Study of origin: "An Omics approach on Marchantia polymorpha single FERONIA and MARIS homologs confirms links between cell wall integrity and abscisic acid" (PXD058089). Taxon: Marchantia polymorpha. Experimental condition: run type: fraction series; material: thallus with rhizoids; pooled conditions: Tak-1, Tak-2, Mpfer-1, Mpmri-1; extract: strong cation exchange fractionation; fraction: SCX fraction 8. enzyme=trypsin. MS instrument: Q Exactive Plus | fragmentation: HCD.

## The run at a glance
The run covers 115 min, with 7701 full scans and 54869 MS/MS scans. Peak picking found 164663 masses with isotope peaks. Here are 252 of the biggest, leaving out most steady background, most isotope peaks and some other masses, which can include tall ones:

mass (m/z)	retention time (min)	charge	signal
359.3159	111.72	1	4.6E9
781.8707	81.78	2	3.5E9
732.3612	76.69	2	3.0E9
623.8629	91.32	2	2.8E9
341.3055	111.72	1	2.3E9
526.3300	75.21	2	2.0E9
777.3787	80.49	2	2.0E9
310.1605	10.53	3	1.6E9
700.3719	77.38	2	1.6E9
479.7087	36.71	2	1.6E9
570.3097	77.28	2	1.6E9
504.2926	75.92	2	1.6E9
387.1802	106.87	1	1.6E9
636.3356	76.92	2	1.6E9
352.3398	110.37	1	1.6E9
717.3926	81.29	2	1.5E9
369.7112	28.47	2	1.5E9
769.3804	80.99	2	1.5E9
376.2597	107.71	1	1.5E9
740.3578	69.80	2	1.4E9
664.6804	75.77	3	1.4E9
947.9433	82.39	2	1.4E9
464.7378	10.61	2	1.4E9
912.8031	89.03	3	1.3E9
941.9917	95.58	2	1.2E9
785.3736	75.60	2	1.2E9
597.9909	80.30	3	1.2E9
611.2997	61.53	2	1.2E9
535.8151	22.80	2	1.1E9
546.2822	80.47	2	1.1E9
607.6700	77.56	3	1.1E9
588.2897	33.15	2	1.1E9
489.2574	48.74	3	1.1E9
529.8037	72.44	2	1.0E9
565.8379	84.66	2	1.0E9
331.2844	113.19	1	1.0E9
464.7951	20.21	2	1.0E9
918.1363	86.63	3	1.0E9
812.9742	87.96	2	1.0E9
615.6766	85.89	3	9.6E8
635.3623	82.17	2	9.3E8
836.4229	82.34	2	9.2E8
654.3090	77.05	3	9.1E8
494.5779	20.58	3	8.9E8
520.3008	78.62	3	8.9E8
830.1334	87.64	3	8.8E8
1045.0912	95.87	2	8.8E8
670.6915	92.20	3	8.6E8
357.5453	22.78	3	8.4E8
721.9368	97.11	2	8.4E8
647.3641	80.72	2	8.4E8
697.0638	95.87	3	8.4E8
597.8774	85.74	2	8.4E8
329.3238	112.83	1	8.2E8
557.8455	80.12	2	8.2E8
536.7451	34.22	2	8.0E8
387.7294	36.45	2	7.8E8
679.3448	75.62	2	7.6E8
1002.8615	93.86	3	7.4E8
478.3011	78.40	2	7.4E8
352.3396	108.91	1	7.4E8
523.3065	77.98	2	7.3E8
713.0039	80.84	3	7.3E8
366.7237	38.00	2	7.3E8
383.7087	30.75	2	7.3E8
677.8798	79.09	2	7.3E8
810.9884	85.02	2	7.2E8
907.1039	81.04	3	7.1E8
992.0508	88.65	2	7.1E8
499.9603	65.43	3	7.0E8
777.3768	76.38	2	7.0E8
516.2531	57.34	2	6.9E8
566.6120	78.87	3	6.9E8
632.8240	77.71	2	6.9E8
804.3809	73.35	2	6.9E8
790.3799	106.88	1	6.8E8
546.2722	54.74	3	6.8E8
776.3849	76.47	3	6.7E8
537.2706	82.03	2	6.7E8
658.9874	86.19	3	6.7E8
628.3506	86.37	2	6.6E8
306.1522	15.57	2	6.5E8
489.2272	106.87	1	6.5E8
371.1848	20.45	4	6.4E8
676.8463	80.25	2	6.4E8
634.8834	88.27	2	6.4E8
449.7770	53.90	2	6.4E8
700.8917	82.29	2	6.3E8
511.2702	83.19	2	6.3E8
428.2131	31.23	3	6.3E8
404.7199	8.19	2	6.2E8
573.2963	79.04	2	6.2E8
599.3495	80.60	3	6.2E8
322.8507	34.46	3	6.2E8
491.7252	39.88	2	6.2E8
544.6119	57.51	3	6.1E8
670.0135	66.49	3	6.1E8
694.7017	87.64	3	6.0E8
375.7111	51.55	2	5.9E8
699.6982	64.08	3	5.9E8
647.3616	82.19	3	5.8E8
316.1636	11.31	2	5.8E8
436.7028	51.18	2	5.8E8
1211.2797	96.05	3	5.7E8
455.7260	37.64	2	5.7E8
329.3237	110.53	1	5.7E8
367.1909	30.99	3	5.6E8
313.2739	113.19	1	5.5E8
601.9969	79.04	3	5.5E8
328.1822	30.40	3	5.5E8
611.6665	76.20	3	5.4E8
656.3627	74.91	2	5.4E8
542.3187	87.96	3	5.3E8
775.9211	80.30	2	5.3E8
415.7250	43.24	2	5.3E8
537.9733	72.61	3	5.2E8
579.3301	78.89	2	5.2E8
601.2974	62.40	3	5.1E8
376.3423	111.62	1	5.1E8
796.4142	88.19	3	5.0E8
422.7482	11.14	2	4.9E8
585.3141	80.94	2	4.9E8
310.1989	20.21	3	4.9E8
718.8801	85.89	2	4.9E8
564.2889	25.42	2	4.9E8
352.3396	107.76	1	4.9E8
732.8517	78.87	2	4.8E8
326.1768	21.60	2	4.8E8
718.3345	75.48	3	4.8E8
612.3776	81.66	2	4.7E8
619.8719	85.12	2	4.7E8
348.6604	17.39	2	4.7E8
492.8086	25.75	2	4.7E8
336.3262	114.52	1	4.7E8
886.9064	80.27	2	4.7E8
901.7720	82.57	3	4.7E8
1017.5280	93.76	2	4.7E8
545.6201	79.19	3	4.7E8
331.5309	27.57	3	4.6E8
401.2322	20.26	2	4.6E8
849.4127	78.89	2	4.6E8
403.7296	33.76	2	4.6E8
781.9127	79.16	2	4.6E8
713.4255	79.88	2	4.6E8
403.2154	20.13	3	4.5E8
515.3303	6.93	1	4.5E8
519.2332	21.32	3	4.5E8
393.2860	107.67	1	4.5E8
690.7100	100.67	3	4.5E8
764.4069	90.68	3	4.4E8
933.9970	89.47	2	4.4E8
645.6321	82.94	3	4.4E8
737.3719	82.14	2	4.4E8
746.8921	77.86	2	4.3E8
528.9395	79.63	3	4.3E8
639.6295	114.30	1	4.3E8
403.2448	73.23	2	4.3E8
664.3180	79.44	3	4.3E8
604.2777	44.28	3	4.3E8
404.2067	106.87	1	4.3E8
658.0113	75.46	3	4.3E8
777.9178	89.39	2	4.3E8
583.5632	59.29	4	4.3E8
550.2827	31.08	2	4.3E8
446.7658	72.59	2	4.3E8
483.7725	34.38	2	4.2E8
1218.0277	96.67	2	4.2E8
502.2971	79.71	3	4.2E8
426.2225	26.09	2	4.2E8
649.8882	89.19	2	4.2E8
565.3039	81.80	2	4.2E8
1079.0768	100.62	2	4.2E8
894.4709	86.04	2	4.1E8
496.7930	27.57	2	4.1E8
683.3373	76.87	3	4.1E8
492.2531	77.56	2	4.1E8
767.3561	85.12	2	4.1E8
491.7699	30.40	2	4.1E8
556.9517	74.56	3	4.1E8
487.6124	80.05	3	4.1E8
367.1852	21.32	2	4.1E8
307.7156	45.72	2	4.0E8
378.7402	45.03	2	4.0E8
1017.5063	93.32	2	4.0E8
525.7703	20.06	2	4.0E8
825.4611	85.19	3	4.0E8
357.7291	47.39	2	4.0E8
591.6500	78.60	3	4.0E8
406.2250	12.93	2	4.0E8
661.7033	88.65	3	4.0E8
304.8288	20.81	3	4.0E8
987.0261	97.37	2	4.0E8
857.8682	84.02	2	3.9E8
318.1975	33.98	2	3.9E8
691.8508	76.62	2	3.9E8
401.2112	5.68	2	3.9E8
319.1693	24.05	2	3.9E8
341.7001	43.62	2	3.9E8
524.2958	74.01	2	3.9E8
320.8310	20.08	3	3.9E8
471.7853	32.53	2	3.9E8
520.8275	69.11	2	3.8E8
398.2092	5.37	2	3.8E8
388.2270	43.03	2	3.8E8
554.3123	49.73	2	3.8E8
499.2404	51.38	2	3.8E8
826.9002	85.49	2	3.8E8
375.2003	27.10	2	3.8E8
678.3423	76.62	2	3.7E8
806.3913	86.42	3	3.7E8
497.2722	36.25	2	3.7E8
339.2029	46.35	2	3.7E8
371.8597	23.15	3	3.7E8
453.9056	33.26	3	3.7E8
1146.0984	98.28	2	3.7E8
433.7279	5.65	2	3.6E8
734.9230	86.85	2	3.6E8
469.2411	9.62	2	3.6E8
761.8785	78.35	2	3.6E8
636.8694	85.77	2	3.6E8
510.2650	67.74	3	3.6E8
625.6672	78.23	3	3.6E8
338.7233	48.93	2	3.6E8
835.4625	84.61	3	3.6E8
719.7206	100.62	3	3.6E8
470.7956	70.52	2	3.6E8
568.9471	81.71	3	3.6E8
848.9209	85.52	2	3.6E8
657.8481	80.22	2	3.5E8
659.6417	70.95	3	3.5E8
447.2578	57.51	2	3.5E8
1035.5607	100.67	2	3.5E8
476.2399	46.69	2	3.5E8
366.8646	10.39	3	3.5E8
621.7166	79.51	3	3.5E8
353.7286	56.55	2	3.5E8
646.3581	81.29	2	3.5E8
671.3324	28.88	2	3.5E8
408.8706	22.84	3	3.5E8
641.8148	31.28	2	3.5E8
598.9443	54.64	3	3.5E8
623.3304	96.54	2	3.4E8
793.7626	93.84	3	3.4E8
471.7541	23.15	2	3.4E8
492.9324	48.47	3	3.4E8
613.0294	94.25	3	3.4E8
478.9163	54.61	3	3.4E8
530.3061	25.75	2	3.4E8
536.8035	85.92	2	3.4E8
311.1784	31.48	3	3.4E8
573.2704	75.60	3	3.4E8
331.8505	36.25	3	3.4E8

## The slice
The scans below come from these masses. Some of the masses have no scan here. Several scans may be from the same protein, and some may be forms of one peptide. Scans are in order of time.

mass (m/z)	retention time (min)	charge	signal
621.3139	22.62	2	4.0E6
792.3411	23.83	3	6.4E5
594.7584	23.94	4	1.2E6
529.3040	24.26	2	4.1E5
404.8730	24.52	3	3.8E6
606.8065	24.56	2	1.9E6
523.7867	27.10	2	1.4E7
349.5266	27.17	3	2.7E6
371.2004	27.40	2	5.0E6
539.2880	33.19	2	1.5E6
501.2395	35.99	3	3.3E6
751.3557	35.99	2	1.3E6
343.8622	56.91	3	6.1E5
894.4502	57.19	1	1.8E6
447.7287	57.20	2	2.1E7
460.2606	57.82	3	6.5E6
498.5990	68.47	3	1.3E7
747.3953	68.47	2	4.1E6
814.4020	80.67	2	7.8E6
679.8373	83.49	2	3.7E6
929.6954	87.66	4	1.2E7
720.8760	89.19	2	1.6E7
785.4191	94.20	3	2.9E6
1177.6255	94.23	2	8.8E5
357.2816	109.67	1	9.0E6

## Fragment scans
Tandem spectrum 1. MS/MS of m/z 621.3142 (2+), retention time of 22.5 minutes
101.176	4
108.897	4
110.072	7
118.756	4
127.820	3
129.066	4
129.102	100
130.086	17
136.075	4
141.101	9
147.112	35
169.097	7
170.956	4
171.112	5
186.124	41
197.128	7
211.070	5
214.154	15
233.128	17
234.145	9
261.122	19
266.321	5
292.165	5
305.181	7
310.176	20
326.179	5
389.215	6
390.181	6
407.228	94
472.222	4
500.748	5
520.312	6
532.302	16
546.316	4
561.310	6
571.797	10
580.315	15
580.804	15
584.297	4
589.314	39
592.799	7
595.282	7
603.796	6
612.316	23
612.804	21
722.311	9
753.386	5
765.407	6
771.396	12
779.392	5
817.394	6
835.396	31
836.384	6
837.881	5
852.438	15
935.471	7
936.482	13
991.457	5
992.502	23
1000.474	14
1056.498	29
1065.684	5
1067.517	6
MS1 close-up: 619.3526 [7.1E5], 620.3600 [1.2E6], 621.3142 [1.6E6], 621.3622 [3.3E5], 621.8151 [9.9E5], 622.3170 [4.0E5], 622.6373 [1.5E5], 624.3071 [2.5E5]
Leading candidate: GKGM(ox)SSSALPYK (confidence 99%)
Source protein: Small ribosomal subunit protein uS15 N-terminal domain-containing protein (AXG93_2482s1030, A0A176VEU4)
Interpreted peaks:
mz,ion
147.112,y1
310.176,y2
407.228,y3
520.312,y4
765.407,y7
852.438,y8
1056.498,y10
592.799,y11^2
186.124,b2
390.181,b4
722.311,b8
835.396,b9
129.102,y1-H2O
130.086,y1-NH3
292.165,y2-H2O
389.215,y3-H2O
992.502,y10-CH4SO
169.097,b2-NH3
326.179,b4-CH4SO
771.396,b9-CH4SO
817.394,b9-H2O
589.314,precursor-CH4SO^2
612.316,precursor-H2O^2
612.804,precursor-NH3^2
233.128,int(PY-CO)
261.122,int(PY)
136.075,imm Y

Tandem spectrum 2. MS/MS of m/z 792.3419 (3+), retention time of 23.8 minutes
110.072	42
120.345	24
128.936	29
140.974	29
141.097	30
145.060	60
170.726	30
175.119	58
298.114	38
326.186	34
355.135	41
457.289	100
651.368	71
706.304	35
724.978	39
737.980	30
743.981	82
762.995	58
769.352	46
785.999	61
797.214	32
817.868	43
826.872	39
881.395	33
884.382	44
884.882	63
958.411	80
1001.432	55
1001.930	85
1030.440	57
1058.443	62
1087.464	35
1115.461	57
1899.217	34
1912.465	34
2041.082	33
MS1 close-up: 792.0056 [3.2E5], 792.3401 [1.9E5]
Leading candidate: SGGGGGSFDDDRGNVDDDGHPGKR isolated at M+1 (confidence 90%)
Source protein: RED-like N-terminal domain-containing protein (Mp_5g17010, A0AAF6BJ76)
Interpreted peaks:
mz,ion
175.119,y1
457.289,y4
651.368,y6
326.186,y6^2
769.352,y14^2
826.872,y15^2
884.382,y16^2
1001.432,y18^2
1058.443,y20^2
724.978,y21^3
1115.461,y22^2
743.981,y22^3
762.995,y23^3
145.060,b2
817.868,y15-H2O^2
298.114,b5-H2O
355.135,b6-H2O
785.999,precursor-H2O^3
110.072,imm H
884.882,y16^2 M+1
1001.930,y18^2 M+1

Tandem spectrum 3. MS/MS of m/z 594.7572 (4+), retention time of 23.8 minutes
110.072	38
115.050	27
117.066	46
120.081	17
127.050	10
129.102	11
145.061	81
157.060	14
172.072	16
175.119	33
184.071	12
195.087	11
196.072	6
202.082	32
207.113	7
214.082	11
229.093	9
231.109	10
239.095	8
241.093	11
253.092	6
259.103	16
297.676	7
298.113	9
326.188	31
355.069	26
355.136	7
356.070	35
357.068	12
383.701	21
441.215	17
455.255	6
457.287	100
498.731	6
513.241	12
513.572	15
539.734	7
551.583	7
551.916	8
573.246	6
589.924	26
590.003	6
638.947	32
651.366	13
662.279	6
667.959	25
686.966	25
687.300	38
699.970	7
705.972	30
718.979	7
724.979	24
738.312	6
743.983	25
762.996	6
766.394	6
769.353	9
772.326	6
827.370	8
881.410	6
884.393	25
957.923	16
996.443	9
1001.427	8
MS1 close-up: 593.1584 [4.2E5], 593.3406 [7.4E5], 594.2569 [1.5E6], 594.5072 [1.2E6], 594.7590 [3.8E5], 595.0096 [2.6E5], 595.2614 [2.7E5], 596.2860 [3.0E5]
Leading candidate: SGGGGGSFDDDRGNVDDDGHPGKR isolated at M+2 (confidence 99%)
Source protein: RED-like N-terminal domain-containing protein (Mp_5g17010, A0AAF6BJ76)
Interpreted peaks:
mz,ion
175.119,y1
457.287,y4
297.676,y5^2
651.366,y6
326.188,y6^2
766.394,y7
383.701,y7^2
441.215,y8^2
996.443,y9
498.731,y9^2
769.353,y14^2
513.241,y14^3
551.583,y15^3
884.393,y16^2
589.924,y16^3
957.923,y17^2
638.947,y17^3
1001.427,y18^2
667.959,y18^3
686.966,y19^3
705.972,y20^3
724.979,y21^3
743.983,y22^3
762.996,y23^3
145.061,b2
202.082,b3
259.103,b4
127.050,b2-H2O
184.071,b3-H2O
241.093,b4-H2O
298.113,b5-H2O
355.136,b6-H2O
117.066,a2
231.109,a4
590.003,precursor-NH3^4
115.050,int(GG)
172.072,int(GN)
195.087,int(GH)
229.093,int(GGGG)
110.072,imm H
120.081,imm F
513.572,y14^3 M+1
551.916,y15^3 M+1
687.300,y19^3 M+1

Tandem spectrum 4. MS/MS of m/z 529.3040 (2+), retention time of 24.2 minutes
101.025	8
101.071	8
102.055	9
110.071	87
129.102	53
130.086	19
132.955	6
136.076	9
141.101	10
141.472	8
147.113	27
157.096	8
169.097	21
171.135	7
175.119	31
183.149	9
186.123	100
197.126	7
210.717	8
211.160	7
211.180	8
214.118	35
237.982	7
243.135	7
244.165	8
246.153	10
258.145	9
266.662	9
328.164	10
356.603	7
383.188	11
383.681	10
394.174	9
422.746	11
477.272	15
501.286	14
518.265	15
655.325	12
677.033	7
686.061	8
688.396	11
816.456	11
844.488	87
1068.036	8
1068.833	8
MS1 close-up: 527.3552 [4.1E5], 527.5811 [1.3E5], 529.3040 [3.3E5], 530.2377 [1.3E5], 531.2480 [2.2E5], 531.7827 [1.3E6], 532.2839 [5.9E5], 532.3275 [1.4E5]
Leading candidate: not identified

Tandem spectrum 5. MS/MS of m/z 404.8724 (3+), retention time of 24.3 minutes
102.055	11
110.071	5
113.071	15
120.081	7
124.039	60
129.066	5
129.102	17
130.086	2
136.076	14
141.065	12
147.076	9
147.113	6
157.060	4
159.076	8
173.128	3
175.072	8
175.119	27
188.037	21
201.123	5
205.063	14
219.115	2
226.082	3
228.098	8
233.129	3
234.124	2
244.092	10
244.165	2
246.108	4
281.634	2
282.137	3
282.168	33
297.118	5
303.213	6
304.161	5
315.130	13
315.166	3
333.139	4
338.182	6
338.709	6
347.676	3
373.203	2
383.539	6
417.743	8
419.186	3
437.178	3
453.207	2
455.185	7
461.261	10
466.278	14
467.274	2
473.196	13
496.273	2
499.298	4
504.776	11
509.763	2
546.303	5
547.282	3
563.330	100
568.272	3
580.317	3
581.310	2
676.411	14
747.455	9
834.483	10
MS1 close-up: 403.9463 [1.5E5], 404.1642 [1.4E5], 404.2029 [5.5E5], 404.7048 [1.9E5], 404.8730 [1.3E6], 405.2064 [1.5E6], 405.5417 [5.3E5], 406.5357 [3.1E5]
Leading candidate: GM(ox)SSSALPYKR (confidence 99%)
Source protein: Small ribosomal subunit protein uS15 N-terminal domain-containing protein (AXG93_2482s1030, A0A176VEU4)
Interpreted peaks:
mz,ion
175.119,y1
303.213,y2
466.278,y3
563.330,y4
282.168,y4^2
676.411,y5
338.709,y5^2
747.455,y6
834.483,y7
417.743,y7^2
461.261,y8^2
504.776,y9^2
205.063,b2
546.303,y4-NH3
141.065,b2-CH4SO
228.098,b3-CH4SO
315.130,b4-CH4SO
473.196,b6-CH4SO
383.539,precursor-CH4SO^3
147.076,int(SS-CO)
157.060,int(SS-H2O)
159.076,int(SA)
175.072,int(SS)
246.108,int(SSA)
333.139,int(SSSA)
136.076,imm Y

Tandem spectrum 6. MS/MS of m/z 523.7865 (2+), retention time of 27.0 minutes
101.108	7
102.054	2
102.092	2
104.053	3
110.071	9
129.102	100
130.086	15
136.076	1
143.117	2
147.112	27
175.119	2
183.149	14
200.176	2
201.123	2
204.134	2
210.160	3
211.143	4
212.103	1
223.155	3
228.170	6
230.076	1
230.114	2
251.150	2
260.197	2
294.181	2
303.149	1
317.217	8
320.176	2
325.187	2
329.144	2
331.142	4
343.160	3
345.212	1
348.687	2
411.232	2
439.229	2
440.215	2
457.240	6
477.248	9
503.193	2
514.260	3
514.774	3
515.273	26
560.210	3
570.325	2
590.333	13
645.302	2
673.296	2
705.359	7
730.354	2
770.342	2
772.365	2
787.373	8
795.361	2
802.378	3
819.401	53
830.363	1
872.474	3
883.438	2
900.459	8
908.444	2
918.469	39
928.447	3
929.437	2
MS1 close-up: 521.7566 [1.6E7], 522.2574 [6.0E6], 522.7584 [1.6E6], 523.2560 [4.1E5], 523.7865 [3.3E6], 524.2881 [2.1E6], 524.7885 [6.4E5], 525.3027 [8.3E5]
Leading candidate: KVNDLC(cam)GIK (confidence 99%)
Source protein: AAA+ ATPase domain-containing protein (AXG93_4324s1190, A0A176W1N3)
Interpreted peaks:
mz,ion
147.112,y1
260.197,y2
317.217,y3
477.248,y4
590.333,y5
705.359,y6
819.401,y7
918.469,y8
228.170,b2
457.240,b4
570.325,b5
730.354,b6
787.373,b7
900.459,b8
129.102,y1-H2O
130.086,y1-NH3
802.378,y7-NH3
210.160,b2-H2O
211.143,b2-NH3
325.187,b3-NH3
439.229,b4-H2O
440.215,b4-NH3
770.342,b7-NH3
883.438,b8-NH3
101.108,a1
200.176,a2
515.273,precursor-NH3^2
230.076,int(ND)
329.144,int(VND)
331.142,int(LC(cam)G)
343.160,int(NDL)
503.193,int(NDLC(cam))

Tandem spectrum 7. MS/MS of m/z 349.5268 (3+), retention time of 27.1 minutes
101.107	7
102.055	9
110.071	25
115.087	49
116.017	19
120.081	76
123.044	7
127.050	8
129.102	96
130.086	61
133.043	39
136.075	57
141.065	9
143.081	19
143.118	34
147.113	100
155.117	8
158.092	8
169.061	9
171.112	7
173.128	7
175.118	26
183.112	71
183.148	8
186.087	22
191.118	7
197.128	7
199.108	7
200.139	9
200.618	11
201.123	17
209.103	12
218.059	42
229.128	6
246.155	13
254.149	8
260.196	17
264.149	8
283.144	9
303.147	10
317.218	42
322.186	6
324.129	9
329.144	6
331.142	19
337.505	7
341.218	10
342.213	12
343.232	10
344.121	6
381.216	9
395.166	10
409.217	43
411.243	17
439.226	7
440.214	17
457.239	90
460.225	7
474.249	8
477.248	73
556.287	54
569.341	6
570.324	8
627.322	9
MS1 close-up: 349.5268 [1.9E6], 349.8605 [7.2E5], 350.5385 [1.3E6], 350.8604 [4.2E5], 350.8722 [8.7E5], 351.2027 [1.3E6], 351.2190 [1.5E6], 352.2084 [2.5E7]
The same neutral mass as scan 6, in a different charge state and at about the same time. Recurring here: that scan's b4, b5, y1, y2, y3 and y4.
Leading candidate: KVNDLC(cam)GIK (confidence 99%)
Source protein: AAA+ ATPase domain-containing protein (AXG93_4324s1190, A0A176W1N3)
Interpreted peaks:
mz,ion
147.113,y1
260.196,y2
317.218,y3
477.248,y4
342.213,b3
457.239,b4
570.324,b5
129.102,y1-H2O
130.086,y1-NH3
460.225,y4-NH3
439.226,b4-H2O
440.214,b4-NH3
101.107,a1
329.144,int(VND)
331.142,int(LC(cam)G)
133.043,imm C(cam)

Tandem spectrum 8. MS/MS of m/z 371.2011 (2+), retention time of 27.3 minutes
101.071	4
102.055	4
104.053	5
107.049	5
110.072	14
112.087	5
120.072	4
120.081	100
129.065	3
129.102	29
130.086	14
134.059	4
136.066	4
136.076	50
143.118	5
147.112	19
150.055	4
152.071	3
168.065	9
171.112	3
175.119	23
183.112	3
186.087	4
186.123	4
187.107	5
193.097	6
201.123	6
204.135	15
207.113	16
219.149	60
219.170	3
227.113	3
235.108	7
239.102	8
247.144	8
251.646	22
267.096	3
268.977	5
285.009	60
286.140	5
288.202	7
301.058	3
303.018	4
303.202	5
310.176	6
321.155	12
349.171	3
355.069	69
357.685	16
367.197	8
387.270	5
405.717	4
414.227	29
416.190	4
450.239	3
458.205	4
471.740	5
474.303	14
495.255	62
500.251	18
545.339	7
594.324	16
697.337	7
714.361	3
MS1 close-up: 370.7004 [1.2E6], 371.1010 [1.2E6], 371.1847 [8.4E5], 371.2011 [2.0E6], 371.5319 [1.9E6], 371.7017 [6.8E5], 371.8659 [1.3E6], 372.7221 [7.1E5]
Leading candidate: FVGAGYK (confidence 85%); alternatively something unlisted (confidence 15%)
Source protein: GPI inositol-deacylase (AXG93_1478s1020, A0A176VKY3)
Interpreted peaks:
mz,ion
147.112,y1
310.176,y2
367.197,y3
495.255,y5
594.324,y6
247.144,b2
129.102,y1-H2O
130.086,y1-NH3
219.149,a2
186.087,int(GAG)
120.081,imm F
136.076,imm Y

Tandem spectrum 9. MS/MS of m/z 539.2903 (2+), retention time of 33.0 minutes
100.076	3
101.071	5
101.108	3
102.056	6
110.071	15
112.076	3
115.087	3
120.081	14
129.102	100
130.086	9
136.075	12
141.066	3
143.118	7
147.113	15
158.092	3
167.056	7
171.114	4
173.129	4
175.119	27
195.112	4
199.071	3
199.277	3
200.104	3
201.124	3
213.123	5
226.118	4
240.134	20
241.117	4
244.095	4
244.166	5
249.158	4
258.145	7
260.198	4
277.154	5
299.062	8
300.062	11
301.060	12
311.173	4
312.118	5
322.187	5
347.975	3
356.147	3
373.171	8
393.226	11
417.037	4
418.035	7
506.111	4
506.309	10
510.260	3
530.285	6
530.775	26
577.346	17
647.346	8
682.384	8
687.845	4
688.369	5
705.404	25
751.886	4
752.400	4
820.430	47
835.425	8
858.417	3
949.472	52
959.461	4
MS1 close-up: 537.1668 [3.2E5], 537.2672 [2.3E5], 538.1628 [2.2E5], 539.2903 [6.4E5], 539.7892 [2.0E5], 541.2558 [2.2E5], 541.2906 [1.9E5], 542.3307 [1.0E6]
Leading candidate: KEDQALAFR (confidence 99%)
Source protein: RED-like N-terminal domain-containing protein (Mp_5g17010, A0AAF6BJ76)
Interpreted peaks:
mz,ion
175.119,y1
322.187,y2
393.226,y3
506.309,y4
577.346,y5
705.404,y6
820.430,y7
949.472,y8
258.145,b2
373.171,b3
158.092,y1-NH3
240.134,b2-H2O
241.117,b2-NH3
356.147,b3-NH3
101.108,a1
530.285,precursor-H2O^2
530.775,precursor-NH3^2
200.104,int(QA)
244.095,int(DQ)
101.071,imm Q
102.056,imm E
120.081,imm F

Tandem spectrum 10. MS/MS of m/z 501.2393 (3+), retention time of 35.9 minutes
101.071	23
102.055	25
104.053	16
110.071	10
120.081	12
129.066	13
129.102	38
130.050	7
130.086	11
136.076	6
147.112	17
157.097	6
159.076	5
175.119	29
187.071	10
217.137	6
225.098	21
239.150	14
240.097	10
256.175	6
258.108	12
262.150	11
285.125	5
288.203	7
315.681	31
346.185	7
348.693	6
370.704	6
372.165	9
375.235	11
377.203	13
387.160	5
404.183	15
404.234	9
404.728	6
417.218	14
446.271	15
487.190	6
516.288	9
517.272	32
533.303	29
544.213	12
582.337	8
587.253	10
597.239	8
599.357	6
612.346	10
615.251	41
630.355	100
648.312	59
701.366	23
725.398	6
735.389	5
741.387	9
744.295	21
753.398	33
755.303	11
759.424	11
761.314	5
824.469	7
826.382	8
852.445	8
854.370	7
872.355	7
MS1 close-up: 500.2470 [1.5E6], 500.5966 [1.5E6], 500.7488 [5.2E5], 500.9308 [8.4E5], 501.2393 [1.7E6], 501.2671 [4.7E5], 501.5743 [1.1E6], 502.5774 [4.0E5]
Leading candidate: SHFDGAEQPSAISR (confidence 99%)
Source protein: RED-like N-terminal domain-containing protein (Mp_5g17010, A0AAF6BJ76)
Interpreted peaks:
mz,ion
175.119,y1
262.150,y2
375.235,y3
446.271,y4
533.303,y5
630.355,y6
315.681,y6^2
225.098,b2
372.165,b3
487.190,b4
544.213,b5
615.251,b6
744.295,b7
872.355,b8
612.346,y6-H2O
741.387,y7-NH3
370.704,y7-H2O^2
597.239,b6-H2O
587.253,a6
129.066,int(GA)
159.076,int(SA)
240.097,int(EQ-H2O)
258.108,int(EQ)
101.071,imm Q
102.055,imm E
110.071,imm H
120.081,imm F

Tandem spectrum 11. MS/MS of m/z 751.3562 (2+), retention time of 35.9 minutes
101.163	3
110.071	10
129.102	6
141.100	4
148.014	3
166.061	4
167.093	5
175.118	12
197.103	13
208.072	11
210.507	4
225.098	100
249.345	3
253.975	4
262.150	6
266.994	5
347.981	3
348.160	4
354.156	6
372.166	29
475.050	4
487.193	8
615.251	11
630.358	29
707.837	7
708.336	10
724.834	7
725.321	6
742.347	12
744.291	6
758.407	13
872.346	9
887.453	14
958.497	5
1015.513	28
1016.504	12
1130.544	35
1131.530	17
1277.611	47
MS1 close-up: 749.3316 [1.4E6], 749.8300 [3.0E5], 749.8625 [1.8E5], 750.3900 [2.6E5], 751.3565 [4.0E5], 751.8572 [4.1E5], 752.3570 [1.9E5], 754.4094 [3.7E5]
Same neutral mass as scan 10, at another charge and at about the same time. Recurring here: that scan's b3, b4, b6, b7, b8, y1, y2 and y6.
Leading candidate: SHFDGAEQPSAISR (confidence 99%)
Source protein: RED-like N-terminal domain-containing protein (Mp_5g17010, A0AAF6BJ76)
Interpreted peaks:
mz,ion
175.118,y1
262.150,y2
630.358,y6
758.407,y7
887.453,y8
958.497,y9
1015.513,y10
1130.544,y11
1277.611,y12
707.837,y13^2
225.098,b2
372.166,b3
487.193,b4
615.251,b6
744.291,b7
872.346,b8
354.156,b3-H2O
197.103,a2
742.347,precursor-H2O^2
110.071,imm H
708.336,y13^2 M+1

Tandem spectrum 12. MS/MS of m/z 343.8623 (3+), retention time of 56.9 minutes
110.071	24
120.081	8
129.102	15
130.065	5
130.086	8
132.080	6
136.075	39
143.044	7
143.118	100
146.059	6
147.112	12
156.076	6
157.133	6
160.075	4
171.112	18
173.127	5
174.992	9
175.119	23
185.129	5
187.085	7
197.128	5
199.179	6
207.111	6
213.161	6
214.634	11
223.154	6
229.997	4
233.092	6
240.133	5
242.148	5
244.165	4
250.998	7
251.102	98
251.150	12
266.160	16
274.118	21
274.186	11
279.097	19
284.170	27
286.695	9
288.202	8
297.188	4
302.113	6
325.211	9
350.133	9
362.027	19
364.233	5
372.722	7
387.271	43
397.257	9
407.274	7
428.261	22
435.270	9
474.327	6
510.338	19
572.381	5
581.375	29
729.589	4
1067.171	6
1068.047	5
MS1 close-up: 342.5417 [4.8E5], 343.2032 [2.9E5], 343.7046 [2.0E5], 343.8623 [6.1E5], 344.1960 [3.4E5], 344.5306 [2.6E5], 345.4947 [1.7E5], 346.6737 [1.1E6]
Leading candidate: GLDYALLHK (confidence 99%)
Source protein: RED-like N-terminal domain-containing protein (Mp_5g17010, A0AAF6BJ76)
Interpreted peaks:
mz,ion
147.112,y1
284.170,y2
397.257,y3
510.338,y4
581.375,y5
372.722,y6^2
171.112,b2
129.102,y1-H2O
130.086,y1-NH3
266.160,y2-H2O
143.118,a2
350.133,int(DYA)
364.233,int(LLH)
435.270,int(ALLH)
110.071,imm H
136.075,imm Y

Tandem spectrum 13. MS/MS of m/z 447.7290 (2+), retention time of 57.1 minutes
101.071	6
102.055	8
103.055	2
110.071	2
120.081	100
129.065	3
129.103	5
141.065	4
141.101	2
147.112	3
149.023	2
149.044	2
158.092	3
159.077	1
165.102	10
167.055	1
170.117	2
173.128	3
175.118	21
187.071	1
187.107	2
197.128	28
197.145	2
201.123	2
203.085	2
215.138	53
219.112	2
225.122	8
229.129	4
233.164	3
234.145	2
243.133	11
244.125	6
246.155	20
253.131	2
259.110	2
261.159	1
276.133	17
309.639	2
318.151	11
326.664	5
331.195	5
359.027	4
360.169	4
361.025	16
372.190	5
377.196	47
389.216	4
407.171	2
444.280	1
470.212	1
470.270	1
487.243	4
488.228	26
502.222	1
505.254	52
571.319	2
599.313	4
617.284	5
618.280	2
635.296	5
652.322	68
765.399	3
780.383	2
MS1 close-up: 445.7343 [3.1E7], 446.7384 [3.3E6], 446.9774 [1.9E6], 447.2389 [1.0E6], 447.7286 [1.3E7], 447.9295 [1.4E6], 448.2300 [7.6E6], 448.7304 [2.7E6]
Leading candidate: ELFQMAR (confidence 99%)
Source protein: AAA+ ATPase domain-containing protein (AXG93_4324s1190, A0A176W1N3)
Interpreted peaks:
mz,ion
175.118,y1
246.155,y2
377.196,y3
505.254,y4
253.131,y4^2
652.322,y5
326.664,y5^2
765.399,y6
243.133,b2
158.092,y1-NH3
229.129,y2-NH3
360.169,y3-NH3
487.243,y4-H2O
488.228,y4-NH3
635.296,y5-NH3
318.151,y5-NH3^2
225.122,b2-H2O
372.190,b3-H2O
102.055,a1
215.138,a2
203.085,int(MA)
233.164,int(LF-CO)
261.159,int(LF)
276.133,int(FQ)
389.216,int(LFQ)
407.171,int(FQM)
101.071,imm Q
120.081,imm F

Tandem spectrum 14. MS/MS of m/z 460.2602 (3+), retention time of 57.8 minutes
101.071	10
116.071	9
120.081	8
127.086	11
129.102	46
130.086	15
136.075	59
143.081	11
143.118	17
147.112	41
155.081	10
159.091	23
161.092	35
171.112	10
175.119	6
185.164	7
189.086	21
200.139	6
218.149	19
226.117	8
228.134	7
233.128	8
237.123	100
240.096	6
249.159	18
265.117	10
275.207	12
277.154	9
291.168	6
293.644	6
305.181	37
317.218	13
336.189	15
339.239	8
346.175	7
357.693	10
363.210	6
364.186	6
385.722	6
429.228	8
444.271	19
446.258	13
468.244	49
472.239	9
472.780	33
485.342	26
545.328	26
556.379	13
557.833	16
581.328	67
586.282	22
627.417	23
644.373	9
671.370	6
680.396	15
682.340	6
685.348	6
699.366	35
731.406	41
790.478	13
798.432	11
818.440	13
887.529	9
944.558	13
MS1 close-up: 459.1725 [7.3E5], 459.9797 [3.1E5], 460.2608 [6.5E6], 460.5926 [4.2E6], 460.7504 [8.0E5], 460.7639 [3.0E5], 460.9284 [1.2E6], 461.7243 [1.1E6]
Leading candidate: TYGLGPYAAPIKK (confidence 90%)
Source protein: AAA+ ATPase domain-containing protein (AXG93_4324s1190, A0A176W1N3)
Interpreted peaks:
mz,ion
147.112,y1
275.207,y2
485.342,y4
556.379,y5
627.417,y6
790.478,y7
887.529,y8
444.271,y8^2
944.558,y9
472.780,y9^2
557.833,y11^2
265.117,b2
129.102,y1-H2O
130.086,y1-NH3
237.123,a2
339.239,int(PIK)
136.075,imm Y
Likely also present: LNKDDLVLYSAK (3+), giving y2 218.149, b2 228.134, y3 305.181, y4 468.244, y5 581.328, b5 586.282, y6 680.396, b6 699.366, b7 798.432

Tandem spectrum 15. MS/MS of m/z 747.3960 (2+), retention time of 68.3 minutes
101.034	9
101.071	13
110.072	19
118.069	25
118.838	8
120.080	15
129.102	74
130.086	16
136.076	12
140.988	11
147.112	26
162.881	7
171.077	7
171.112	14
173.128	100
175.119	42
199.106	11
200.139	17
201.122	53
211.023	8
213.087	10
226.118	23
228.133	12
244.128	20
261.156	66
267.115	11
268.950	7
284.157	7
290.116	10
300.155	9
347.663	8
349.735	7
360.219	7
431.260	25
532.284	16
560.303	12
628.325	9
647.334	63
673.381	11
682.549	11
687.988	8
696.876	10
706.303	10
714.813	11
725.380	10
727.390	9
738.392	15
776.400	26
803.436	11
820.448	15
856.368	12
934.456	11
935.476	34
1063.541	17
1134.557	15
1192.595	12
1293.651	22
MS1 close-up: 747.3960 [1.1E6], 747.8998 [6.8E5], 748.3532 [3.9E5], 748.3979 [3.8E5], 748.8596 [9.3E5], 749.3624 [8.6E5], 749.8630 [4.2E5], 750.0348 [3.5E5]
Leading candidate: TVTEKDFLEAVNK (confidence 99%)
Source protein: AAA+ ATPase domain-containing protein (AXG93_4324s1190, A0A176W1N3)
Interpreted peaks:
mz,ion
147.112,y1
261.156,y2
360.219,y3
431.260,y4
560.303,y5
673.381,y6
820.448,y7
935.476,y8
532.284,y9^2
1192.595,y10
1293.651,y11
647.334,y11^2
696.876,y12^2
201.122,b2
1063.541,b9
1134.557,b10
129.102,y1-H2O
130.086,y1-NH3
244.128,y2-NH3
803.436,y7-NH3
284.157,b3-H2O
173.128,a2
738.392,precursor-H2O^2
171.112,int(AV)
300.155,int(EAV)
120.080,imm F

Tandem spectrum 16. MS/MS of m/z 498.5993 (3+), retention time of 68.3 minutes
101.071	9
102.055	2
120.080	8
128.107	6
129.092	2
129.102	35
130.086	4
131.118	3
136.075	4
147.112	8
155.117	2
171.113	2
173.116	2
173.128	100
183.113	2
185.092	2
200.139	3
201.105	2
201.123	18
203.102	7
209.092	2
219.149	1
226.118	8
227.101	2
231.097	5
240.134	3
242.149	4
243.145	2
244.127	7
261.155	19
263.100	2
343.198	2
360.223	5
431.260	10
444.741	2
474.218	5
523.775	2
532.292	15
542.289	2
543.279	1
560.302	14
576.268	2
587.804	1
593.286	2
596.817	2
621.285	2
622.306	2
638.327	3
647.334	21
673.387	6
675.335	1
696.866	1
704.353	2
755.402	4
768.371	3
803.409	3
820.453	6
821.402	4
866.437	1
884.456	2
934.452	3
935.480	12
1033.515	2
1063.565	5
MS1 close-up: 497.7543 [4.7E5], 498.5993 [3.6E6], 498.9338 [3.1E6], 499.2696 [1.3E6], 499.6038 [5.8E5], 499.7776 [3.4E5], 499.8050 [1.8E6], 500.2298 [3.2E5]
The same neutral mass as scan 15, in a different charge state and at about the same time. Recurring here: scan 15's y4, y5, y6, y7, y8, y9^2, y11^2 and y12^2.
Leading candidate: TVTEKDFLEAVNK (confidence 99%)
Source protein: AAA+ ATPase domain-containing protein (AXG93_4324s1190, A0A176W1N3)
Interpreted peaks:
mz,ion
147.112,y1
261.155,y2
360.223,y3
431.260,y4
560.302,y5
673.387,y6
820.453,y7
935.480,y8
1063.565,y9
532.292,y9^2
596.817,y10^2
647.334,y11^2
696.866,y12^2
201.123,b2
821.402,b7
129.102,y1-H2O
130.086,y1-NH3
243.145,y2-H2O
244.127,y2-NH3
343.198,y3-NH3
543.279,y5-NH3
523.775,y9-NH3^2
587.804,y10-H2O^2
638.327,y11-H2O^2
183.113,b2-H2O
173.128,a2
171.113,int(AV)
203.102,int(TE-CO)
231.097,int(TE)
263.100,int(DF)
474.218,int(TEKD)
102.055,imm E
120.080,imm F

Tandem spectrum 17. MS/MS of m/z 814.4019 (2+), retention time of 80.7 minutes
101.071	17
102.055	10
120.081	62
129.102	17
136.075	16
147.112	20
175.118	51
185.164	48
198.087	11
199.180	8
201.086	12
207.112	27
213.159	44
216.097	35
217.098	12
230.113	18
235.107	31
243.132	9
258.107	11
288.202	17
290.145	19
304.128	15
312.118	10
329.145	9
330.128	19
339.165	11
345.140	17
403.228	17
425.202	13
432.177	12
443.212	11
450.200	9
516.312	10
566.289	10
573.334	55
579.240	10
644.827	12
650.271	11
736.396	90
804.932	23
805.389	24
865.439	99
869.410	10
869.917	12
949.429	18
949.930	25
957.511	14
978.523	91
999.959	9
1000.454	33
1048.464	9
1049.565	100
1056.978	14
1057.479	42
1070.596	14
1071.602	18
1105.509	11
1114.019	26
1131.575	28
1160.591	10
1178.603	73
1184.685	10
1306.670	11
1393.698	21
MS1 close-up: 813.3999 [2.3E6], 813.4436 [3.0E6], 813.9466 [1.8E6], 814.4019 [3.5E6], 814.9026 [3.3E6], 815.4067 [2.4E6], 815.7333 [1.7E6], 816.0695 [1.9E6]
Leading candidate: FSSQEALEYGLIDR (confidence 99%)
Source protein: ATP-dependent Clp protease proteolytic subunit (AXG93_855s1080, A0A176VWM5)
Interpreted peaks:
mz,ion
175.118,y1
290.145,y2
403.228,y3
516.312,y4
573.334,y5
736.396,y6
865.439,y7
978.523,y8
1049.565,y9
1178.603,y10
1306.670,y11
1393.698,y12
235.107,b2
450.200,b4
579.240,b5
650.271,b6
1160.591,y10-H2O
644.827,y11-H2O^2
217.098,b2-H2O
304.128,b3-H2O
207.112,a2
805.389,precursor-H2O^2
198.087,int(SQ-H2O)
201.086,int(EA)
216.097,int(SQ)
230.113,int(QE-CO)
243.132,int(LE)
258.107,int(QE)
329.145,int(QEA)
345.140,int(SQE)
443.212,int(EALE)
101.071,imm Q
102.055,imm E
120.081,imm F
136.075,imm Y

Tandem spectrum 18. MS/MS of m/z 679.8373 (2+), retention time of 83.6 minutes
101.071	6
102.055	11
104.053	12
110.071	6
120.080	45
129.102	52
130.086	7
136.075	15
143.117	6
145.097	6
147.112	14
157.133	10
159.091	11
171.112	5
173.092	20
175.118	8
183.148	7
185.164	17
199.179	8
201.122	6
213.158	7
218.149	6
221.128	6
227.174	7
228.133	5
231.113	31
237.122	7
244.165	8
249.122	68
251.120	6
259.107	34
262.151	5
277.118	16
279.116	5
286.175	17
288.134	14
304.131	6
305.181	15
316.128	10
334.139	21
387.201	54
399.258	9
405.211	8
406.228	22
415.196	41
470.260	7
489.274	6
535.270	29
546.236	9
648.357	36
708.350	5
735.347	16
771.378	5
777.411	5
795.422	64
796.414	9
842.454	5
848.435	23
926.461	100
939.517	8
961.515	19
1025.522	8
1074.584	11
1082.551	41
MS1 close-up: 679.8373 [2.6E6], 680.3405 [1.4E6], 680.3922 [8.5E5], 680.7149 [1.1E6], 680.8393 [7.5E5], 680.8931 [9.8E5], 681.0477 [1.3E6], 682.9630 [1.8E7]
Leading candidate: EFGVMFIETSAK (confidence 99%)
Source protein: Uncharacterized protein (AXG93_2587s1500, A0A176WSD7)
Interpreted peaks:
mz,ion
147.112,y1
218.149,y2
305.181,y3
406.228,y4
535.270,y5
648.357,y6
795.422,y7
926.461,y8
1025.522,y9
1082.551,y10
277.118,b2
334.139,b3
129.102,y1-H2O
130.086,y1-NH3
201.122,y2-NH3
777.411,y7-H2O
259.107,b2-H2O
316.128,b3-H2O
415.196,b4-H2O
546.236,b5-H2O
102.055,a1
249.122,a2
251.120,int(MF-CO)
279.116,int(MF)
104.053,imm M
120.080,imm F

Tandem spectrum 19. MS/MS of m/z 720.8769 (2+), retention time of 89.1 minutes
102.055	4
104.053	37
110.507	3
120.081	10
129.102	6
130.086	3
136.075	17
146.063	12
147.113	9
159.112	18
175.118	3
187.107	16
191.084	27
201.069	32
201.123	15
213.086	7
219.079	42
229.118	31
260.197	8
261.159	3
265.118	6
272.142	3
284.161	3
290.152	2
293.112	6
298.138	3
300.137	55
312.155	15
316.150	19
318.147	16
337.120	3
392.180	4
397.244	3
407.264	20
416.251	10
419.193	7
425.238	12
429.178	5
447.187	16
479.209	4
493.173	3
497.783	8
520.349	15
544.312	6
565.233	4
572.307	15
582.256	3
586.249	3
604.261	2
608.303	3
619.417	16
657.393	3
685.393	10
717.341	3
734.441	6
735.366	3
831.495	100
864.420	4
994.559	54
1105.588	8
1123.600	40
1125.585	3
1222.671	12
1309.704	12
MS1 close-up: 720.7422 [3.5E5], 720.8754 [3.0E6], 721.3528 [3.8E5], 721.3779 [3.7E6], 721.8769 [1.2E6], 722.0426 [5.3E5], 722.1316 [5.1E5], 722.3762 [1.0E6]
Leading candidate: MSVEYPDVLFLK (confidence 99%)
Source protein: Thioredoxin domain-containing protein (AXG93_2528s1030, A0A176WNK5)
Interpreted peaks:
mz,ion
147.113,y1
260.197,y2
407.264,y3
520.349,y4
619.417,y5
734.441,y6
831.495,y7
416.251,y7^2
994.559,y8
497.783,y8^2
1123.600,y9
1222.671,y10
1309.704,y11
219.079,b2
318.147,b3
447.187,b4
129.102,y1-H2O
130.086,y1-NH3
1105.588,y9-H2O
201.069,b2-H2O
300.137,b3-H2O
429.178,b4-H2O
191.084,a2
290.152,a3
419.193,a4
159.112,int(SV-CO)
187.107,int(SV)
201.123,int(VE-CO)
213.086,int(PD)
229.118,int(VE)
261.159,int(LF)
265.118,int(EY-CO)
293.112,int(EY)
298.138,int(SVE-H2O)
312.155,int(PDV)
316.150,int(SVE)
392.180,int(VEY)
425.238,int(PDVL)
479.209,int(SVEY)
572.307,int(PDVLF)
685.393,int(PDVLFL)
102.055,imm E
104.053,imm M
120.081,imm F
136.075,imm Y

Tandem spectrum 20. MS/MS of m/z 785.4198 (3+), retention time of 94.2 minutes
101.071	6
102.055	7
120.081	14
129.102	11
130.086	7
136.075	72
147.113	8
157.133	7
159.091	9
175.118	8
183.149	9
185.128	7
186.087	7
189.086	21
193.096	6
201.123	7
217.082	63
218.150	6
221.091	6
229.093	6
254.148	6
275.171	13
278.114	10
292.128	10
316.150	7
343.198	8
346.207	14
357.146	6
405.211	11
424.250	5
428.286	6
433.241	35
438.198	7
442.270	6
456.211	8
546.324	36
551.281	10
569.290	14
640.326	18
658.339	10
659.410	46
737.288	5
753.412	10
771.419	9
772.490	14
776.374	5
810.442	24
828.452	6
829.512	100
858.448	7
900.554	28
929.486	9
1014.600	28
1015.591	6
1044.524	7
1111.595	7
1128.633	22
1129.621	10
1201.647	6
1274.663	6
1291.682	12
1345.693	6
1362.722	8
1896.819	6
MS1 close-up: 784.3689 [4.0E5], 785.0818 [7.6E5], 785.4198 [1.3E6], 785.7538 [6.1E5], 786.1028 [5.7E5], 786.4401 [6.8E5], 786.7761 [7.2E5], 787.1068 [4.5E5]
Leading candidate: SEVGTLALGYAYNNAGLLLSAGAK isolated at M+1 (confidence 99%)
Source protein: ATP-dependent Clp protease proteolytic subunit (AXG93_855s1080, A0A176VWM5)
Interpreted peaks:
mz,ion
147.113,y1
218.150,y2
275.171,y3
346.207,y4
433.241,y5
546.324,y6
659.410,y7
772.490,y8
829.512,y9
900.554,y10
1014.600,y11
1128.633,y12
1362.722,y14
217.082,b2
316.150,b3
658.339,b7
771.419,b8
828.452,b9
129.102,y1-H2O
130.086,y1-NH3
201.123,y2-NH3
442.270,y10-NH3^2
1274.663,y13-NH3
456.211,b5-H2O
569.290,b6-H2O
640.326,b7-H2O
753.412,b8-H2O
810.442,b9-H2O
1044.524,b11-H2O
189.086,a2
157.133,int(LA-CO)
185.128,int(LA)
186.087,int(NA)
193.096,int(GY-CO)
221.091,int(GY)
229.093,int(NN)
278.114,int(YN)
292.128,int(GYA)
343.198,int(GTLA)
405.211,int(ALGY)
102.055,imm E
136.075,imm Y

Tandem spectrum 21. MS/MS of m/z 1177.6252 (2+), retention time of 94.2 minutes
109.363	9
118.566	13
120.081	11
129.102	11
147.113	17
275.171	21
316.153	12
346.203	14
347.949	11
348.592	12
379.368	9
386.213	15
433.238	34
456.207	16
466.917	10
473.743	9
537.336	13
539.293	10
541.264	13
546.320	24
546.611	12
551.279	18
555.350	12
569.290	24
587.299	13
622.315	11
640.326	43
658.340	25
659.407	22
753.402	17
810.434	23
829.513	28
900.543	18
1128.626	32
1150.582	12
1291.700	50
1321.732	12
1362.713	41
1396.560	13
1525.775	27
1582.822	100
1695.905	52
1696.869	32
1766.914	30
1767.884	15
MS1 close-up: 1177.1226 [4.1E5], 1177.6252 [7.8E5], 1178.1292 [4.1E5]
Leading candidate: SEVGTLALGYAYNNAGLLLSAGAK isolated at M+1 (confidence 99%)
Source protein: ATP-dependent Clp protease proteolytic subunit (AXG93_855s1080, A0A176VWM5)
Interpreted peaks:
mz,ion
147.113,y1
275.171,y3
346.203,y4
433.238,y5
546.320,y6
659.407,y7
829.513,y9
900.543,y10
1128.626,y12
1291.700,y13
1362.713,y14
1525.775,y15
1582.822,y16
1695.905,y17
1766.914,y18
316.153,b3
587.299,b6
658.340,b7
129.102,y1-H2O
456.207,b5-H2O
569.290,b6-H2O
640.326,b7-H2O
753.402,b8-H2O
810.434,b9-H2O

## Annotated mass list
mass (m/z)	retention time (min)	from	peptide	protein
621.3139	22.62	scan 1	GKGM(ox)SSSALPYK	Small ribosomal subunit protein uS15 N-terminal domain-containing protein (A0A176VEU4)
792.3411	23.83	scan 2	SGGGGGSFDDDRGNVDDDGHPGKR isolated at M+1	RED-like N-terminal domain-containing protein (A0AAF6BJ76)
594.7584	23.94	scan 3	SGGGGGSFDDDRGNVDDDGHPGKR isolated at M+2	RED-like N-terminal domain-containing protein (A0AAF6BJ76)
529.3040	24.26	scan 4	unknown	-
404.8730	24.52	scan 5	GM(ox)SSSALPYKR	Small ribosomal subunit protein uS15 N-terminal domain-containing protein (A0A176VEU4)
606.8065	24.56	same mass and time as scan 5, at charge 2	GM(ox)SSSALPYKR	Small ribosomal subunit protein uS15 N-terminal domain-containing protein (A0A176VEU4)
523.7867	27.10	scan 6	KVNDLC(cam)GIK	AAA+ ATPase domain-containing protein (A0A176W1N3)
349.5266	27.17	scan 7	KVNDLC(cam)GIK	AAA+ ATPase domain-containing protein (A0A176W1N3)
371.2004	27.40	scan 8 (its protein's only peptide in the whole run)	FVGAGYK	GPI inositol-deacylase (A0A176VKY3) (rests on one peptide)
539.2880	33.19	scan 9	KEDQALAFR	RED-like N-terminal domain-containing protein (A0AAF6BJ76)
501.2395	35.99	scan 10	SHFDGAEQPSAISR	RED-like N-terminal domain-containing protein (A0AAF6BJ76)
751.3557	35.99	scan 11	SHFDGAEQPSAISR	RED-like N-terminal domain-containing protein (A0AAF6BJ76)
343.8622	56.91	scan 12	GLDYALLHK	RED-like N-terminal domain-containing protein (A0AAF6BJ76)
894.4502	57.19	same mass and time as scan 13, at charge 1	ELFQMAR	AAA+ ATPase domain-containing protein (A0A176W1N3)
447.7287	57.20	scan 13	ELFQMAR	AAA+ ATPase domain-containing protein (A0A176W1N3)
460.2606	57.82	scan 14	TYGLGPYAAPIKK	AAA+ ATPase domain-containing protein (A0A176W1N3)
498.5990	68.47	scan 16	TVTEKDFLEAVNK	AAA+ ATPase domain-containing protein (A0A176W1N3)
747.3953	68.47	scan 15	TVTEKDFLEAVNK	AAA+ ATPase domain-containing protein (A0A176W1N3)
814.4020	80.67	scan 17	FSSQEALEYGLIDR	ATP-dependent Clp protease proteolytic subunit (A0A176VWM5)
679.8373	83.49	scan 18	EFGVMFIETSAK	Uncharacterized protein (A0A176WSD7)
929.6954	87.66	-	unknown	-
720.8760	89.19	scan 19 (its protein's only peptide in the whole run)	MSVEYPDVLFLK	Thioredoxin domain-containing protein (A0A176WNK5) (rests on one peptide)
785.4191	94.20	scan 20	SEVGTLALGYAYNNAGLLLSAGAK isolated at M+1	ATP-dependent Clp protease proteolytic subunit (A0A176VWM5)
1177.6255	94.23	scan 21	SEVGTLALGYAYNNAGLLLSAGAK isolated at M+1	ATP-dependent Clp protease proteolytic subunit (A0A176VWM5)
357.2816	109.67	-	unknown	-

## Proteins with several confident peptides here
- Scans 1 and 5: 2 peptides of Small ribosomal subunit protein uS15 N-terminal domain-containing protein (AXG93_2482s1030, A0A176VEU4). These scans cover residues 133-145 of its 265 residues.
- Scans 2, 3, 9, 10, 11 and 12: 4 peptides of RED-like N-terminal domain-containing protein (Mp_5g17010, A0AAF6BJ76). These scans cover residues 177-185, 209-217, 363-376 and 647-670 of its 673 residues.
- Scans 6, 7, 13, 14, 15 and 16: 4 peptides of AAA+ ATPase domain-containing protein (AXG93_4324s1190, A0A176W1N3). These scans cover residues 28-40, 51-59, 252-258 and 396-408 of its 426 residues.
- Scans 17, 20 and 21: 2 peptides of ATP-dependent Clp protease proteolytic subunit (AXG93_855s1080, A0A176VWM5). These scans cover residues 177-200 and 266-279 of its 301 residues.